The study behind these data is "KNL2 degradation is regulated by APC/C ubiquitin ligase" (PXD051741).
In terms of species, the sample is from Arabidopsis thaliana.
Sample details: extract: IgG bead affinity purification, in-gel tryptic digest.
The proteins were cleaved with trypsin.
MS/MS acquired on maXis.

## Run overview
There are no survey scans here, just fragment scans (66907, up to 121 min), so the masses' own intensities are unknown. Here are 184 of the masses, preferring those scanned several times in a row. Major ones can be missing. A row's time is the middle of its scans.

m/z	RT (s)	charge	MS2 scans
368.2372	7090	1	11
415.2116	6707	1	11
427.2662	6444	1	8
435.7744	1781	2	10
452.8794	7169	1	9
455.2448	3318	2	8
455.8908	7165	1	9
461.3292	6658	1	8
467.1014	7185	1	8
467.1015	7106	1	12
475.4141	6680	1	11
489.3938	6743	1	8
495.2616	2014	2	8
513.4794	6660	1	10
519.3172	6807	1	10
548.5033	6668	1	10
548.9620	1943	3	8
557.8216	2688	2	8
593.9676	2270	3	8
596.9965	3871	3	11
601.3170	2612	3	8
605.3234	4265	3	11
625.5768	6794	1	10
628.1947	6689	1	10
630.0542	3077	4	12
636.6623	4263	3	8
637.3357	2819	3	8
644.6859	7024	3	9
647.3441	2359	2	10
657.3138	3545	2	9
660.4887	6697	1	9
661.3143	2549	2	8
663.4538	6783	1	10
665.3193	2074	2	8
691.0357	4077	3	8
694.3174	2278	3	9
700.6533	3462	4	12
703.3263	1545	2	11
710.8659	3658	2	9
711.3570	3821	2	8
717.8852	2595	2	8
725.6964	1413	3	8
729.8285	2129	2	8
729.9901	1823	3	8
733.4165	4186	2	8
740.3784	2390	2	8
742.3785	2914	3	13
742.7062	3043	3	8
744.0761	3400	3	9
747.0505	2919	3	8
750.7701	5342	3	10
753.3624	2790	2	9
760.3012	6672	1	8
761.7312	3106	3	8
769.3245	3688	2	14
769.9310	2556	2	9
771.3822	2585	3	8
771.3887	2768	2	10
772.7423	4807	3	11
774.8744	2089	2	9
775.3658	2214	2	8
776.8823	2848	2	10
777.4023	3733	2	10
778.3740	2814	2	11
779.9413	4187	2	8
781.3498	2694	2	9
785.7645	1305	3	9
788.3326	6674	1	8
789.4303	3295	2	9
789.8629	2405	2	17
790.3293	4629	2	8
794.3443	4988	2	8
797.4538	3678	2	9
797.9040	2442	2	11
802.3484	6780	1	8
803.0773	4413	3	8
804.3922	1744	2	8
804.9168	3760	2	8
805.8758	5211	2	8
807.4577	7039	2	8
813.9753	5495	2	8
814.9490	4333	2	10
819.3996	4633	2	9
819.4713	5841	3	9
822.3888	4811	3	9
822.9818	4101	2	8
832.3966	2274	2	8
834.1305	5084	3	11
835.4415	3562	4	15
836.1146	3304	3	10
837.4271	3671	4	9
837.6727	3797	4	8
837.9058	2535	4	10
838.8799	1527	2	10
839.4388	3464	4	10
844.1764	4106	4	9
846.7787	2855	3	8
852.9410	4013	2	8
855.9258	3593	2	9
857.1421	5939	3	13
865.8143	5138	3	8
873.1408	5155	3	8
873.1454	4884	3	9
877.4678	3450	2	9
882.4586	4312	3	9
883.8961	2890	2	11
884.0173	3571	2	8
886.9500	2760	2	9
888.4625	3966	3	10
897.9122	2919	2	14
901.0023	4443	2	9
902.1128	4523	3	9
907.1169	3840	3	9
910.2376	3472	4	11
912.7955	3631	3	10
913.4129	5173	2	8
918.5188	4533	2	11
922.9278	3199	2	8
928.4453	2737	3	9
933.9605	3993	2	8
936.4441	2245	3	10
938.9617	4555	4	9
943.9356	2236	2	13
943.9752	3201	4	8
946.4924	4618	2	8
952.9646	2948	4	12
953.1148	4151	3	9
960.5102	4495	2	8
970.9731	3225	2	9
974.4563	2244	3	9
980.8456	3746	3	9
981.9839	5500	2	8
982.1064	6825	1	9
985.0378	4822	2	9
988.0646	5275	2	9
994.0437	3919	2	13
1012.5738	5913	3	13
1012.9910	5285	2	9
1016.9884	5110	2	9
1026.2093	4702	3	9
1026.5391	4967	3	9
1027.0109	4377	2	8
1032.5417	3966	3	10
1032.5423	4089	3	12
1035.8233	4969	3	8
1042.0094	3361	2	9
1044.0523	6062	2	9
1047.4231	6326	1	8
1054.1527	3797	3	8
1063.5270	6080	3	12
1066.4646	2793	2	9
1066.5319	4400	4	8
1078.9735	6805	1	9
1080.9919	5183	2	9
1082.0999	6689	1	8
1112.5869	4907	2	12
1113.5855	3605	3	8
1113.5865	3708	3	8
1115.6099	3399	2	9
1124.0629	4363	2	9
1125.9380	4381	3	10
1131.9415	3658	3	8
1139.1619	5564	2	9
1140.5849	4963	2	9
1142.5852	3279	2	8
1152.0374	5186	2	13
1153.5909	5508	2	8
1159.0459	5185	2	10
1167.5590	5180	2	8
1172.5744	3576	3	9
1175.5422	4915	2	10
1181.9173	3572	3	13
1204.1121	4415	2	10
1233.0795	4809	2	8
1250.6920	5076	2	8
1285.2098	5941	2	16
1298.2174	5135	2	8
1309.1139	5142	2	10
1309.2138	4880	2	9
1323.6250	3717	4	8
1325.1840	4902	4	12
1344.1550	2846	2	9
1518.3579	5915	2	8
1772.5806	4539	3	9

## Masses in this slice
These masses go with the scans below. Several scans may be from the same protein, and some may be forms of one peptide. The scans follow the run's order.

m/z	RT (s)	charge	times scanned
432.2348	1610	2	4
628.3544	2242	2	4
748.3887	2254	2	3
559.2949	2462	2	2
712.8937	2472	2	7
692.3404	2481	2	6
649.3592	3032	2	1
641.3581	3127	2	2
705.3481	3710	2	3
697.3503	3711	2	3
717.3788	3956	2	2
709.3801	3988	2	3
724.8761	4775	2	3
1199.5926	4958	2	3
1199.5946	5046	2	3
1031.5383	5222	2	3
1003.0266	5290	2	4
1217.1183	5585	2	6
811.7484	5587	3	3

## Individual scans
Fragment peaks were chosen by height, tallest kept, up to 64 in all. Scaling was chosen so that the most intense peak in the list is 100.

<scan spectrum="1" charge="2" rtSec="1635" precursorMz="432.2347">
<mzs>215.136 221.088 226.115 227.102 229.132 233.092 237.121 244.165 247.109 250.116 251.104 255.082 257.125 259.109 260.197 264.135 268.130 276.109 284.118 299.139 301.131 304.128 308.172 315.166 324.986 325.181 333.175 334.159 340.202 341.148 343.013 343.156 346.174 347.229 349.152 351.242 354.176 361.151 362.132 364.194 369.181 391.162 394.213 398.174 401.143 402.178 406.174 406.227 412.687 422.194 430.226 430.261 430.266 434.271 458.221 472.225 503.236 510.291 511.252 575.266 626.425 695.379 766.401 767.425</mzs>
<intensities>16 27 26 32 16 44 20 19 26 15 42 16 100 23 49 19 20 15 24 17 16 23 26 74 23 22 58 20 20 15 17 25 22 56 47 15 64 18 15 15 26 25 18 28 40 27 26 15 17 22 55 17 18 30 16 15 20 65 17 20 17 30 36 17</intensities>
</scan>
Peptide call: PAGQYSLK
Certainty: 98%
Marked peaks:
226.12,b3
260.20,y2
347.23,y3
354.18,b4
510.29,y4
695.38,y6
766.40,y7

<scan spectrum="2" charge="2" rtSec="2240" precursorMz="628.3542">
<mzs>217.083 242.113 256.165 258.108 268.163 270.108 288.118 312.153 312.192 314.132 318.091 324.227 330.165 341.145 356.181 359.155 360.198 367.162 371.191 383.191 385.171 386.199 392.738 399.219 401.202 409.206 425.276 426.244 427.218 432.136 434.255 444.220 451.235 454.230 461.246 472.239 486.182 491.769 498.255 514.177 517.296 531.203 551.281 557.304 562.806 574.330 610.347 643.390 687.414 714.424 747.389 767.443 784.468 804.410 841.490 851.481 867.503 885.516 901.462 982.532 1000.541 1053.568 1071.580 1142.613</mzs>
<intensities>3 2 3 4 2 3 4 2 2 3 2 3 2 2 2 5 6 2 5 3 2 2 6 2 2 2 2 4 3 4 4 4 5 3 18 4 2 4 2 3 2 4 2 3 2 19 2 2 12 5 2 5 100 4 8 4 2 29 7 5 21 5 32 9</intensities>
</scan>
Peptide call: LAADTPLLTGQR
Certainty: 99%
Marked peaks:
217.08,internal-DT
256.17,b3
258.11,internal-AAD
270.11,internal-ADT-H2O
288.12,internal-ADT
312.19,internal-TPL
314.13,internal-DTP
324.23,internal-PLL
359.16,internal-AADT
360.20,y3
371.19,b4
385.17,internal-ADTP
392.74,y7(2+)
425.28,internal-TPLL
427.22,internal-DTPL
434.26,y8-H2O(2+)
444.22,y4-NH3
454.23,b5-H2O
461.25,y4
472.24,b5
491.77,y9-H2O(2+)
551.28,b6-H2O
557.30,y5-NH3
562.81,y11-H2O(2+)
574.33,y5
687.41,y6
767.44,y7-NH3
784.47,y7
867.50,y8-H2O
885.52,y8
982.53,y9-H2O
1000.54,y9
1053.57,y10-H2O
1071.58,y10
1142.61,y11

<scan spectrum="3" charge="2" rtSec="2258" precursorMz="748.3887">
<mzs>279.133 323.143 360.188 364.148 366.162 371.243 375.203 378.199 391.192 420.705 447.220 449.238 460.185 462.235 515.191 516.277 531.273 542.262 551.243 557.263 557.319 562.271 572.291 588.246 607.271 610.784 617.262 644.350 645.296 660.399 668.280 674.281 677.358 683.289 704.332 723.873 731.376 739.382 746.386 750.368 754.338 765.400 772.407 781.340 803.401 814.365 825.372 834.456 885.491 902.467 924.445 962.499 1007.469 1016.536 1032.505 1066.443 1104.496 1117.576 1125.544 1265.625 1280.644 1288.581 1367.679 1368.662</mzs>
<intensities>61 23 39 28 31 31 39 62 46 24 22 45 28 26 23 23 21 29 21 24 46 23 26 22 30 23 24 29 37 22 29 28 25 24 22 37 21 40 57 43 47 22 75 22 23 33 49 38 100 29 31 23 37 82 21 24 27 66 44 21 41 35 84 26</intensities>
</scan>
Peptide call: KSYTMLQSWPVR
Certainty: 99%
Marked peaks:
371.24,y3
378.20,y6-NH3(2+)
462.24,b4-H2O
557.32,y4
644.35,y5
739.38,precursor-H2O(2+)
772.41,y6
885.49,y7
1016.54,y8
1117.58,y9
1125.54,b9
1280.64,y10
1367.68,y11

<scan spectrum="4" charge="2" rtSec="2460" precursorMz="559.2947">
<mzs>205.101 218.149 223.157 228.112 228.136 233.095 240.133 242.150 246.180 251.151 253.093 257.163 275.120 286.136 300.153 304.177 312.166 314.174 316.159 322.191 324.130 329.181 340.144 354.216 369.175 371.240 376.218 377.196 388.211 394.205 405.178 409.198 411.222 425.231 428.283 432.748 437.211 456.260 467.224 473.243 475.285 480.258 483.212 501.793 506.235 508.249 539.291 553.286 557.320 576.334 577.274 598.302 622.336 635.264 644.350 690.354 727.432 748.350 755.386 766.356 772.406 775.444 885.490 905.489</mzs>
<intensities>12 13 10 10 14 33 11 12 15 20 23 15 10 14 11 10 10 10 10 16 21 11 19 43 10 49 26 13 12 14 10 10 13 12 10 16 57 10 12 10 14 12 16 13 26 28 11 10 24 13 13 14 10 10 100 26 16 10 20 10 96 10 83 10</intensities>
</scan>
Compared with scan 3, the neutral mass is about 378.19 Da lighter. Recurring here: that scan's y3, y4, y5, y6 and y7.
Peptide call: TMLQSWPVR
Certainty: 99%
Marked peaks:
205.10,a2
233.10,b2
257.16,y2-NH3
329.18,internal-LQS
354.22,y3-NH3
371.24,y3
557.32,y4
644.35,y5
755.39,y6-NH3
772.41,y6
885.49,y7

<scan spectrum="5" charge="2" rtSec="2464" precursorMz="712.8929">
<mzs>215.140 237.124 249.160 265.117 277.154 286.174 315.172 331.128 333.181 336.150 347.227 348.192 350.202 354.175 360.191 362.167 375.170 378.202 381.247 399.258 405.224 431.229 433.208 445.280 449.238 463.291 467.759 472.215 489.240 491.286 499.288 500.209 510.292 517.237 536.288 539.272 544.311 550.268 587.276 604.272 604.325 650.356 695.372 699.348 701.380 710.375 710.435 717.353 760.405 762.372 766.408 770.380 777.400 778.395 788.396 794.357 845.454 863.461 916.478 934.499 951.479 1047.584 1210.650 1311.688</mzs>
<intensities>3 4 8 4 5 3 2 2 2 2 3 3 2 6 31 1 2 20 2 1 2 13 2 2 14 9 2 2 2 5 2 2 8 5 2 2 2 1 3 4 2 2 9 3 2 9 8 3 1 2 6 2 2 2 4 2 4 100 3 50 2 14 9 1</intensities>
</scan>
Relative to scan 1, this peptide measures about 561.32 Da heavier. Recurring here: scan 1's y3, y4, y6 and y7.
Peptide call: ITYIAPAGQYSLK
Certainty: 99%
Marked peaks:
215.14,b2
237.12,internal-TY-CO
249.16,internal-YI-CO
265.12,internal-TY
277.15,internal-YI
347.23,y3
348.19,y6(2+)
354.18,internal-PAGQ
360.19,b3-H2O
378.20,b3
449.24,internal-TYIA
463.29,a4
467.76,y9(2+)
491.29,b4
510.29,y4
517.24,internal-PAGQY
544.31,b5-H2O
604.27,internal-PAGQYS
695.37,y6
766.41,y7
845.45,y8-H2O
863.46,y8
916.48,y9-H2O
934.50,y9
1047.58,y10
1210.65,y11
1311.69,y12

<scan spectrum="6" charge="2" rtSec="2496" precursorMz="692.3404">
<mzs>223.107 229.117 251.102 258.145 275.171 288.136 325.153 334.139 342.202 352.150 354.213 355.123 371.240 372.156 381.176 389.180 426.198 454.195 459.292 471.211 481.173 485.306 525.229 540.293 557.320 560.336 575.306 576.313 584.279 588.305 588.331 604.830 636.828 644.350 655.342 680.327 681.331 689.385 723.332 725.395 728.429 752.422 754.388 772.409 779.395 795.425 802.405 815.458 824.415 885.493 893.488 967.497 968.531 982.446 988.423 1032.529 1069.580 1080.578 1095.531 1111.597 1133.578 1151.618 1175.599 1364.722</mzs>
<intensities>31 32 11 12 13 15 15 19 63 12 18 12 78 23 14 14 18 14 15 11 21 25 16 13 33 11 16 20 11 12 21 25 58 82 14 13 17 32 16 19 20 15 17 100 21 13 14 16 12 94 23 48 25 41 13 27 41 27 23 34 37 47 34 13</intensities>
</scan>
Relative to scan 3, this peptide measures about 112.10 Da lighter. Recurring here: that scan's y3, y4, y5, y6 and y7.
Peptide call: SYTM(+15.99)LQSWPVR
Certainty: 99%
Marked peaks:
223.11,a2
251.10,b2
334.14,b3-H2O
352.15,b3
354.21,y3-NH3
371.24,y3
481.17,b4-H2O
540.29,y4-NH3
557.32,y4
644.35,y5
772.41,y6
885.49,y7
968.53,y8-CH4SO
1032.53,y8
1069.58,y9-CH4SO
1133.58,y9

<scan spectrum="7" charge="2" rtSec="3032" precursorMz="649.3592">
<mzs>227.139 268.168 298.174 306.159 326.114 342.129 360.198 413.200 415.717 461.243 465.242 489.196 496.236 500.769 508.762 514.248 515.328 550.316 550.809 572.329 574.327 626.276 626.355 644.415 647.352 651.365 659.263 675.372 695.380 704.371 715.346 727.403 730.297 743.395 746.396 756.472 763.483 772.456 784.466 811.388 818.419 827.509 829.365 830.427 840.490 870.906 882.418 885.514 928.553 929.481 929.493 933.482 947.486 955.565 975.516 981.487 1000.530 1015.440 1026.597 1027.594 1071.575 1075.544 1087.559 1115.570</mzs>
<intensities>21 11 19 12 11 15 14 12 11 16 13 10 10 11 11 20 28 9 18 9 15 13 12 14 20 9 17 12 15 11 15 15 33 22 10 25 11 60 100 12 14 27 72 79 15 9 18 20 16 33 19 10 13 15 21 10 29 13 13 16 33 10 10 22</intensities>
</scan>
Against scan 2, the neutral mass is about 42.01 Da heavier. Recurring here: scan 2's y3, y4, y5, y7, y8, y9 and y10. Moved by the same mass: that scan's b3 to 298.17, b4 to 413.20, b5 to 514.25.
Peptide call: (+42.01)-LAADTPLLTGQR
Certainty: 85%
Marked peaks:
227.14,b2
298.17,b3
360.20,y3
413.20,b4
461.24,y4
496.24,b5-H2O
500.77,y9(2+)
514.25,b5
574.33,y5
784.47,y7
885.51,y8
1000.53,y9
1071.58,y10

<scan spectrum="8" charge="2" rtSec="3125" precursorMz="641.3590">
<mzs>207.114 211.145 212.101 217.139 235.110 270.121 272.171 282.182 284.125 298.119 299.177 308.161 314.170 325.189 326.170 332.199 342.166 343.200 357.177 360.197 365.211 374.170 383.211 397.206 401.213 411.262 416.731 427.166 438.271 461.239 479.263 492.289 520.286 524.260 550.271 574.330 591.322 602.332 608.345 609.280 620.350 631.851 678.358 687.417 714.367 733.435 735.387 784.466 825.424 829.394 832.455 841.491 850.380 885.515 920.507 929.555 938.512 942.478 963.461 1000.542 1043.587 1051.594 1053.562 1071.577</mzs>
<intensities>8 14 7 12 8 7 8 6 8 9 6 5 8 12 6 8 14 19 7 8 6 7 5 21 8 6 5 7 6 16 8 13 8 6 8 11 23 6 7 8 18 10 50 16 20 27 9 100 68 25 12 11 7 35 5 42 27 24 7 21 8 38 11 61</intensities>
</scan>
Against scan 2, this peptide measures about 26.01 Da heavier. Recurring here: that scan's y3, y4, y5, y6, y7, y8, y9 and y10. Shifted by that mass: scan 2's b3 to 282.18, b4 to 397.21.
Peptide call: (+26.02)-LAADTPLLTGQR
Certainty: 80%
Marked peaks:
211.15,b2
282.18,b3
360.20,y3
397.21,b4
461.24,y4
574.33,y5
687.42,y6
784.47,y7
885.52,y8
1000.54,y9
1053.56,y10-H2O
1071.58,y10

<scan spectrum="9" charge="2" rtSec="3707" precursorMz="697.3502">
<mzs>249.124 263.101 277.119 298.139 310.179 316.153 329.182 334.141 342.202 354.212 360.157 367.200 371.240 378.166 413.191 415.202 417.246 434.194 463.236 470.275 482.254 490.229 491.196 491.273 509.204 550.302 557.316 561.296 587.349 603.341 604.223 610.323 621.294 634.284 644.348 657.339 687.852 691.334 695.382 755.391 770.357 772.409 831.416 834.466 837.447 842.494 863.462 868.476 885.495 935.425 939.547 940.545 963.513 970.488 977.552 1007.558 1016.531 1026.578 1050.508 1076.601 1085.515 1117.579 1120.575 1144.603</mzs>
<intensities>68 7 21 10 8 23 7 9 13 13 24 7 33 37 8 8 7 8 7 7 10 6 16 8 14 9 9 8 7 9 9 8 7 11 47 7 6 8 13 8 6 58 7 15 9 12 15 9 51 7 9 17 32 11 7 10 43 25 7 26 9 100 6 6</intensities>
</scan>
Compared with scan 6, this peptide measures about 10.02 Da heavier. Recurring here: scan 6's y3, y4, y5, y6 and y7.
Peptide call: (+26.02)-SYTMLQSWPVR
Certainty: 85%
Marked peaks:
249.12,a2
277.12,b2
329.18,internal-LQS
354.21,y3-NH3
360.16,b3-H2O
371.24,y3
378.17,b3
491.20,b4-H2O
509.20,b4
557.32,y4
644.35,y5
755.39,y6-NH3
772.41,y6
868.48,y7-NH3
885.50,y7
1016.53,y8
1117.58,y9

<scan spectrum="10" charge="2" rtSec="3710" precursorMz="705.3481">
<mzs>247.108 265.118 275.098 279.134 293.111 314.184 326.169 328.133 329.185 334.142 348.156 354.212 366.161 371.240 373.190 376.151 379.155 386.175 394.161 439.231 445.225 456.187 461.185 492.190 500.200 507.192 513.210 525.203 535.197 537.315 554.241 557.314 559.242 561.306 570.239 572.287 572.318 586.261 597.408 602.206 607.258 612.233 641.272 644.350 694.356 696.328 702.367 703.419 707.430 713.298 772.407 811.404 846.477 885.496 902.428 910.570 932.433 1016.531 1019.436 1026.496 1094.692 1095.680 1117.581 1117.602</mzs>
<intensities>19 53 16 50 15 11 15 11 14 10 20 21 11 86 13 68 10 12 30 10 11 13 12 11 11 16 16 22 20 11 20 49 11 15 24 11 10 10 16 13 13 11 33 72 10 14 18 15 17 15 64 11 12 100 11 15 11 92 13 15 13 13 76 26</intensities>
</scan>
Against scan 9, this peptide measures about 16.00 Da heavier. Shared peaks include scan 9's y3, y4, y5, y6, y7, y8 and y9. Moved by the same mass: scan 9's b2 to 293.11, b3 to 394.16, b4 to 525.20.
Peptide call: (+42.01)-SYTMLQSWPVR
Certainty: 85%
Marked peaks:
265.12,a2
275.10,b2-H2O
293.11,b2
354.21,y3-NH3
366.16,a3
371.24,y3
373.19,internal-MLQ
376.15,b3-H2O
394.16,b3
507.19,b4-H2O
525.20,b4
557.31,y4
644.35,y5
772.41,y6
885.50,y7
1016.53,y8
1117.58,y9

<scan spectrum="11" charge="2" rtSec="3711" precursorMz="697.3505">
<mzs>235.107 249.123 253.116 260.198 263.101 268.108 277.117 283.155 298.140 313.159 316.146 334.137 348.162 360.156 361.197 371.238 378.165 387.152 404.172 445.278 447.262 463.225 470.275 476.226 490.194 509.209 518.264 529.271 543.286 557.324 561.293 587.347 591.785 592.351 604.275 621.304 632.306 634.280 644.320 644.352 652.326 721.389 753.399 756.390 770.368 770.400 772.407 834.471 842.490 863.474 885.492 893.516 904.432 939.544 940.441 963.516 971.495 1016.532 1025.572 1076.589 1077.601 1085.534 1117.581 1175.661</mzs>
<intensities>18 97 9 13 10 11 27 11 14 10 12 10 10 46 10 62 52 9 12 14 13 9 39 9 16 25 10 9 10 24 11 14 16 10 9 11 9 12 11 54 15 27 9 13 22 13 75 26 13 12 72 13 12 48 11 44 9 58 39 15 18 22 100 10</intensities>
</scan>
The same precursor as scan 9 and at about the same time. Shared peaks include scan 9's b4, y3, y4, y5, y6, y7, y8 and y9.
Peptide call: (+26.02)-SYTMLQSWPVR
Certainty: 80%
Marked peaks:
249.12,a2
277.12,b2
360.16,b3-H2O
371.24,y3
378.17,b3
509.21,b4
557.32,y4
604.28,b5-H2O
632.31,y10-NH3(2+)
644.35,y5
772.41,y6
885.49,y7
1016.53,y8
1117.58,y9

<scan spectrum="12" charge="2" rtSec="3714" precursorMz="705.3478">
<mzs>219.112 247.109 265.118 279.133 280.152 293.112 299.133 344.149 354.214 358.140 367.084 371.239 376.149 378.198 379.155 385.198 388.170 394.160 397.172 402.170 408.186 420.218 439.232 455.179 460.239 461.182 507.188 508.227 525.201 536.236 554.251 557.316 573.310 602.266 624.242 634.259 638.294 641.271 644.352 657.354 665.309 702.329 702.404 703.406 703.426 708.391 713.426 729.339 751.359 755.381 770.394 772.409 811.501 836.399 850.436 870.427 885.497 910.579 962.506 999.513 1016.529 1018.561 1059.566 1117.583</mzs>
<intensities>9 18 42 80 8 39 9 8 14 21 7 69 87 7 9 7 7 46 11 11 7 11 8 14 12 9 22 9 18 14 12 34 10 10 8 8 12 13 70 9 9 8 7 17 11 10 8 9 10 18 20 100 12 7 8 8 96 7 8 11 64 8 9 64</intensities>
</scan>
The same precursor as scan 10 and at about the same time. Recurring here: scan 10's b4, y3, y4, y5, y6, y7, y8 and y9.
Peptide call: (+42.01)-SYTMLQSWPVR
Certainty: 90%
Marked peaks:
265.12,a2
293.11,b2
354.21,y3-NH3
371.24,y3
376.15,b3-H2O
378.20,y6-NH3(2+)
394.16,b3
507.19,b4-H2O
525.20,b4
557.32,y4
638.29,b5
644.35,y5
755.38,y6-NH3
772.41,y6
885.50,y7
999.51,y8-NH3
1016.53,y8
1117.58,y9

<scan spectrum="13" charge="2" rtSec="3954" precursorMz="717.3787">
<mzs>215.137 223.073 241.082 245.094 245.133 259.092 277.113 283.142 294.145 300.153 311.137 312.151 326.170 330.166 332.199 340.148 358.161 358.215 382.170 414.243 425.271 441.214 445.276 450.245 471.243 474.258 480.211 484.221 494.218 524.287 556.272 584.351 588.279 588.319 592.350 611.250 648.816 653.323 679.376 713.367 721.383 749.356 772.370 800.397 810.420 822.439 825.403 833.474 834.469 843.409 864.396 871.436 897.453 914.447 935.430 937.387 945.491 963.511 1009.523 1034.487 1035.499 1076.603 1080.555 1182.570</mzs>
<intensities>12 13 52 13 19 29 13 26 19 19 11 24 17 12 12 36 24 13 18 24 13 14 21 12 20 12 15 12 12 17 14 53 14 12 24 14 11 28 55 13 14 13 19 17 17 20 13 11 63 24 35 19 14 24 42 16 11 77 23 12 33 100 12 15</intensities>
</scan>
Peptide call: (+42.01)-DTVIELEFQGIK
Certainty: 85%
Marked peaks:
241.08,b2-H2O
259.09,b2
330.17,a3
340.15,b3-H2O
358.16,b3
445.28,y4
471.24,b4
592.35,y5
713.37,b6
721.38,y6
834.47,y7
945.49,y8-H2O
963.51,y8
1076.60,y9

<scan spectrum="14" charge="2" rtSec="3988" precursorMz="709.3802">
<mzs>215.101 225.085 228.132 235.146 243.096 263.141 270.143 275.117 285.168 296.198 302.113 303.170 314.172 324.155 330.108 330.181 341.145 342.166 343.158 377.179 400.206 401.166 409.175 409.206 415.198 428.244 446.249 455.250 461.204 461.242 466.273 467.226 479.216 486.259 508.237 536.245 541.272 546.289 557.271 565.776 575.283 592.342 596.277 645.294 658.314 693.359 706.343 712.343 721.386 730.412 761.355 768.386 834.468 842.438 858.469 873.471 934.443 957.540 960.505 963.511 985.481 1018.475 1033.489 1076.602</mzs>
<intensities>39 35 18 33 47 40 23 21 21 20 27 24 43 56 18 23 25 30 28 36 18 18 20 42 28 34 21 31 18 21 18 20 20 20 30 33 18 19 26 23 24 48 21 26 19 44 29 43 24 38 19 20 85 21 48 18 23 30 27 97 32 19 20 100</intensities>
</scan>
Compared with scan 13, this peptide measures about 16.00 Da lighter. Recurring here: that scan's y5, y6, y7, y8 and y9. Shifted by that mass: scan 13's b2 to 243.10, b3 to 342.17, b4 to 455.25.
Peptide call: (+26.02)-DTVIELEFQGIK
Certainty: 85%
Marked peaks:
215.10,a2
225.09,b2-H2O
243.10,b2
314.17,a3
324.16,b3-H2O
342.17,b3
428.24,y4-NH3
455.25,b4
592.34,y5
721.39,y6
834.47,y7
963.51,y8
1076.60,y9

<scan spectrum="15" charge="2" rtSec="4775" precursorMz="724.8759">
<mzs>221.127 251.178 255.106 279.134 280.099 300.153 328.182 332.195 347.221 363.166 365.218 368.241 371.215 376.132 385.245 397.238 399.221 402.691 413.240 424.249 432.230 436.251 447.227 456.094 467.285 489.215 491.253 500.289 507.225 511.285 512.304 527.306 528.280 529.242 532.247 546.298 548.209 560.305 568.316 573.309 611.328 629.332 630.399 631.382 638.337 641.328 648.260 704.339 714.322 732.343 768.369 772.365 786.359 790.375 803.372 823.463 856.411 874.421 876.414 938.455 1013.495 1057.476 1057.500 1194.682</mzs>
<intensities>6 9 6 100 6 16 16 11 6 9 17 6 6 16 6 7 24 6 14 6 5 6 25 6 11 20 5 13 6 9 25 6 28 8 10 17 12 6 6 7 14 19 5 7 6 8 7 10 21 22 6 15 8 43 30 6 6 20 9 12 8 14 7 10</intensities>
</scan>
Peptide call: VLDALFPSVLGGTC(+57.02)
Certainty: 85%
Marked peaks:
280.10,y2
300.15,internal-LDA
328.18,b3
332.20,internal-ALF
376.13,y4-H2O
399.22,b4
413.24,internal-LDAL
489.22,y5-H2O
507.23,y5
511.29,internal-PSVLGG
512.30,b5
772.37,y8-H2O
790.38,y8

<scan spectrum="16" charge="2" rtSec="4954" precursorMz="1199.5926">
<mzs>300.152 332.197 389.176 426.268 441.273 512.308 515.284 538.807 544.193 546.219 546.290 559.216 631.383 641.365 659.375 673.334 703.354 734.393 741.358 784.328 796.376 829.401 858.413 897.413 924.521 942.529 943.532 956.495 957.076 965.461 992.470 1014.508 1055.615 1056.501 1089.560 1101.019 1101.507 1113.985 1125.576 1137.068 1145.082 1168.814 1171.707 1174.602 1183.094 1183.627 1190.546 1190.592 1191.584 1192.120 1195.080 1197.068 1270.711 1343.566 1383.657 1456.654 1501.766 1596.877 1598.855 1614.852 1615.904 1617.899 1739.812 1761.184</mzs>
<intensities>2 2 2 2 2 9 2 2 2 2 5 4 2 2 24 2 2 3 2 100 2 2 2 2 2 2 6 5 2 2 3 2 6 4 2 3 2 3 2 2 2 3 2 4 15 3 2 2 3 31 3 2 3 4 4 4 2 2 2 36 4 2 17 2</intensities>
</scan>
Peptide call: unidentified

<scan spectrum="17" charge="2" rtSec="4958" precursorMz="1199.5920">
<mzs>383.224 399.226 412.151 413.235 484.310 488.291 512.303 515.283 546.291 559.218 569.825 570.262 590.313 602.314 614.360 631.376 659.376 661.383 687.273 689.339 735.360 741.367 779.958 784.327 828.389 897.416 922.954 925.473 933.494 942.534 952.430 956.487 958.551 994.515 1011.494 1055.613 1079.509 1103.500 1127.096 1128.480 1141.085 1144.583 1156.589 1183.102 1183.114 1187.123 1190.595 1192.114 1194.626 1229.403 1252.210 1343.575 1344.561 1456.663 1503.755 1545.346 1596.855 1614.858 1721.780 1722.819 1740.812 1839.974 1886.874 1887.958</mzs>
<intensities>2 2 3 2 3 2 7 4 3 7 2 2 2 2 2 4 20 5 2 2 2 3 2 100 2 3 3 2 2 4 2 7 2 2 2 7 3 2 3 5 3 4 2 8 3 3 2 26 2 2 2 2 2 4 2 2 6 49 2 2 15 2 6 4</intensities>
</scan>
Peptide call: VLDALFPSVLGGTC(+57.02)AIPGAFGC(+47.98)GK
Certainty: 35%
Marked peaks:
399.23,b4
412.15,y4
484.31,a5
512.30,b5
559.22,y5
659.38,b6
687.27,y7
784.33,y8
897.42,y9
942.53,b9
1055.61,b10
1128.48,y11
1190.60,precursor-H2O(2+)
1343.58,y14
1456.66,y15
1596.86,b16-H2O
1614.86,b16
1721.78,y18-H2O
1839.97,b19
1886.87,y19

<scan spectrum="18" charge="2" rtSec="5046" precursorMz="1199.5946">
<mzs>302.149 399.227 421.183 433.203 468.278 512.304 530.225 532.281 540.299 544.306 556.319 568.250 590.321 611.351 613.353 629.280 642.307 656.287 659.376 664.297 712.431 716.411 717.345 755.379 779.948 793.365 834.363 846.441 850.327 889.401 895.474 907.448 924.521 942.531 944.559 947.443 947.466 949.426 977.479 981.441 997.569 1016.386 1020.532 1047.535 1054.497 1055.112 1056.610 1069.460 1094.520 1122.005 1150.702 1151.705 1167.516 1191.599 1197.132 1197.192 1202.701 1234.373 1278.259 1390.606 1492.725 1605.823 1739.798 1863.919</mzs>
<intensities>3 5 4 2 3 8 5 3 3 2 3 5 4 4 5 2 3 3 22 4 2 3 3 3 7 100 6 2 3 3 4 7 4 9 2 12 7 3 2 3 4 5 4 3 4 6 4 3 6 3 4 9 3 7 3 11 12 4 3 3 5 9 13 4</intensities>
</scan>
Peptide call: VLDALFPSVLGGTC(+47.98)AIPGAFGC(+57.02)GK
Certainty: 35%
Marked peaks:
399.23,b4
421.18,y4
512.30,b5
568.25,y5
659.38,b6
793.37,y8
924.52,b9-H2O
942.53,b9
977.48,y10
1492.73,b15
1605.82,b16
1739.80,y18

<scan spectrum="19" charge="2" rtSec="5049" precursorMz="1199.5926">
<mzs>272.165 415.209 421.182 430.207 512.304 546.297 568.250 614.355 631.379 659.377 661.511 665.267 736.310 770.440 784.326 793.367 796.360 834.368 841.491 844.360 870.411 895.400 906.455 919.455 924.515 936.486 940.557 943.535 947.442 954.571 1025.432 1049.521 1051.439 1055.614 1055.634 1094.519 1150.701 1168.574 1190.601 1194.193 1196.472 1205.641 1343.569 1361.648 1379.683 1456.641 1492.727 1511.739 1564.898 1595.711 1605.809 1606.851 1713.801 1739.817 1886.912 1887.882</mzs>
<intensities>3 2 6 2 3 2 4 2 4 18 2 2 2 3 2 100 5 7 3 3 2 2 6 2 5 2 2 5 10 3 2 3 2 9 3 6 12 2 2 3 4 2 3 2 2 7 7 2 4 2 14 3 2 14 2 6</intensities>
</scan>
Peptide call: VLDALFPSVLGGTC(+47.98)AIPGAFGC(+57.02)GK
Certainty: 35%
Marked peaks:
421.18,y4
430.21,internal-PGAFG
512.30,b5
568.25,y5
631.38,a6
659.38,b6
793.37,y8
870.41,y18(2+)
906.46,y9
924.52,b9-H2O
1055.61,b10
1190.60,precursor-H2O(2+)
1343.57,y14
1456.64,y15
1492.73,b15
1605.81,b16
1739.82,y18
1886.91,y19

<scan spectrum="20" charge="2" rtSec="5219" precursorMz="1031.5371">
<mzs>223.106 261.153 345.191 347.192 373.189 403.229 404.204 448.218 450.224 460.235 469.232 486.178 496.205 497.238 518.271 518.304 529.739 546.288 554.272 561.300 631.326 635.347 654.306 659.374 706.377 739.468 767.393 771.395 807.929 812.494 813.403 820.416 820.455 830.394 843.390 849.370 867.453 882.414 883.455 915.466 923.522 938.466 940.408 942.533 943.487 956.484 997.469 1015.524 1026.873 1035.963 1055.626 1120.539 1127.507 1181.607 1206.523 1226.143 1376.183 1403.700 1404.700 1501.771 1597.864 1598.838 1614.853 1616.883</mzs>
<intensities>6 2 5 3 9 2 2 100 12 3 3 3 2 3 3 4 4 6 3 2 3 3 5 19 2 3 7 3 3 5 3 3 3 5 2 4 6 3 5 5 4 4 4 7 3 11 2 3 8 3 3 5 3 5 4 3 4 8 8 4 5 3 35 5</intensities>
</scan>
Peptide call: VLDALFPSVLGGTC(+57.02)AIPGAFG
Certainty: 90%
Marked peaks:
223.11,y2
373.19,internal-PGAF
448.22,y5
561.30,y6
659.37,b6
942.53,b9
1055.63,b10
1120.54,y12
1403.70,y15
1404.70,y15+i
1501.77,b15
1614.85,b16

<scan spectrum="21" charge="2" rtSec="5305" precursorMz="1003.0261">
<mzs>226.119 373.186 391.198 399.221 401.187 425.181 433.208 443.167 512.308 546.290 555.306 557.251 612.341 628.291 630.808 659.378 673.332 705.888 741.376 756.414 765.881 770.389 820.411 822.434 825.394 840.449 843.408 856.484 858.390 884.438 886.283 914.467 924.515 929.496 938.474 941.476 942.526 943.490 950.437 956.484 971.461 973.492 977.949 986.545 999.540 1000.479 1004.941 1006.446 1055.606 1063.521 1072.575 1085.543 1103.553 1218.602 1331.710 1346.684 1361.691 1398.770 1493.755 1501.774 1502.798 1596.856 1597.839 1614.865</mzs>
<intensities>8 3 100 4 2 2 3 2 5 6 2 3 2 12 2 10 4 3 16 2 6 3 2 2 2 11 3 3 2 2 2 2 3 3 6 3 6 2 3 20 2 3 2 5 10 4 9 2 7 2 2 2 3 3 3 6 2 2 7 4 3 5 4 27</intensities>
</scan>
Compared with scan 20, this peptide measures about 57.02 Da lighter. Shared peaks include scan 20's b6, b9, b10, b15 and b16. Moved by the same mass: scan 20's y5 to 391.20 (y4 here), y12 to 1063.52 (y11 here), y15 to 1346.68 (y14 here).
Peptide call: VLDALFPSVLGGTC(+57.02)AIPGAF
Certainty: 90%
Marked peaks:
226.12,internal-PGA
373.19,y4-H2O
391.20,y4
399.22,b4
512.31,b5
659.38,b6
756.41,b7
924.52,b9-H2O
942.53,b9
950.44,y10
1055.61,b10
1063.52,y11
1346.68,y14
1493.76,y15
1501.77,b15
1596.86,b16-H2O
1614.87,b16

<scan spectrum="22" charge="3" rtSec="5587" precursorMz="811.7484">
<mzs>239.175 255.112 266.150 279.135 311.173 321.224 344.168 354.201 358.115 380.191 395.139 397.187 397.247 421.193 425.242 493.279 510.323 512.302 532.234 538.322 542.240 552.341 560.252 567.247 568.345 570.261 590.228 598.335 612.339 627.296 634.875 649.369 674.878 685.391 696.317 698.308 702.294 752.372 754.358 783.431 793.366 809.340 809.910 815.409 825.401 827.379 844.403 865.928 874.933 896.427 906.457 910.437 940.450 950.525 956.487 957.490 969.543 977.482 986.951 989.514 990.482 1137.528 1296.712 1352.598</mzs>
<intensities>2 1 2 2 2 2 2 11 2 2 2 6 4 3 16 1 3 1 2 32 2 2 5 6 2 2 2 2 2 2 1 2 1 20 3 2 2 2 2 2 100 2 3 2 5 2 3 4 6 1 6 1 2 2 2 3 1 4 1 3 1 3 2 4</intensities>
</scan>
Peptide call: (+26.02)-VLDALFPSVLGGTC(+57.02)AIPGAFGC(+57.02)GK
Certainty: 90%
Marked peaks:
239.18,b2
354.20,b3
397.19,y8(2+)
397.25,a4
421.19,y4
425.24,b4
538.32,b5
685.39,b6
696.32,y7
793.37,y8
865.93,y18-H2O(2+)
874.93,y18(2+)
906.46,y9
950.53,b9-H2O
977.48,y10
1137.53,y11
1296.71,b13
1352.60,y14

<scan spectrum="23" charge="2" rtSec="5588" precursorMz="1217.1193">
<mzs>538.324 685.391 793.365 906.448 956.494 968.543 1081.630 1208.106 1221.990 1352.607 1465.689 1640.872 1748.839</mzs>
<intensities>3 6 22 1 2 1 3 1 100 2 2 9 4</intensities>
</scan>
Peptide call: (+26.02)-VLDALFPSVLGGTC(+57.02)AIPGAFGC(+57.02)GK
Certainty: 35%
Marked peaks:
538.32,b5
685.39,b6
793.37,y8
906.45,y9
968.54,b9
1081.63,b10
1208.11,precursor-H2O(2+)
1352.61,y14
1465.69,y15
1640.87,b16
1748.84,y18

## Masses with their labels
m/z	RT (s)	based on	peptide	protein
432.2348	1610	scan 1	PAGQYSLK	VHA-A
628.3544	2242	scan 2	LAADTPLLTGQR	VHA-A
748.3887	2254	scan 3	KSYTMLQSWPVR	VHA-A
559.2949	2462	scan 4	TMLQSWPVR	VHA-A
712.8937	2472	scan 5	ITYIAPAGQYSLK	VHA-A
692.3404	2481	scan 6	SYTM(+15.99)LQSWPVR	VHA-A
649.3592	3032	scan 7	(+42.01)-LAADTPLLTGQR	VHA-A
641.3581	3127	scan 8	(+26.02)-LAADTPLLTGQR (uncertain)	VHA-A, if the peptide is right
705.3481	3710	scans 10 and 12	(+42.01)-SYTMLQSWPVR	VHA-A
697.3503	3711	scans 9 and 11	(+26.02)-SYTMLQSWPVR	VHA-A
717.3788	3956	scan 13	(+42.01)-DTVIELEFQGIK	VHA-A
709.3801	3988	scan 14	(+26.02)-DTVIELEFQGIK	VHA-A
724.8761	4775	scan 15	VLDALFPSVLGGTC(+57.02)	VHA-A
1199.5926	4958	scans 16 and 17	VLDALFPSVLGGTC(+57.02)AIPGAFGC(+47.98)GK (only a guess)	VHA-A, if the peptide is right
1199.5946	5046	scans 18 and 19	VLDALFPSVLGGTC(+47.98)AIPGAFGC(+57.02)GK (only a guess)	VHA-A, if the peptide is right
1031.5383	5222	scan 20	VLDALFPSVLGGTC(+57.02)AIPGAFG	VHA-A
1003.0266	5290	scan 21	VLDALFPSVLGGTC(+57.02)AIPGAF	VHA-A
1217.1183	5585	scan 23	(+26.02)-VLDALFPSVLGGTC(+57.02)AIPGAFGC(+57.02)GK (only a guess)	VHA-A, if the peptide is right
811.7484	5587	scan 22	(+26.02)-VLDALFPSVLGGTC(+57.02)AIPGAFGC(+57.02)GK	VHA-A

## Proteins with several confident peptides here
- Scans 1, 2, 3, 4, 5, 6, 7, 9, 10, 12, 13, 14, 15, 20, 21 and 22: 11 peptides of V-type proton ATPase catalytic subunit A (VHA-A, O23654). These scans cover residues 178-214 and 223-258 of its 623 residues. Scans 8, 11, 17, 18, 19 and 23 may belong here too.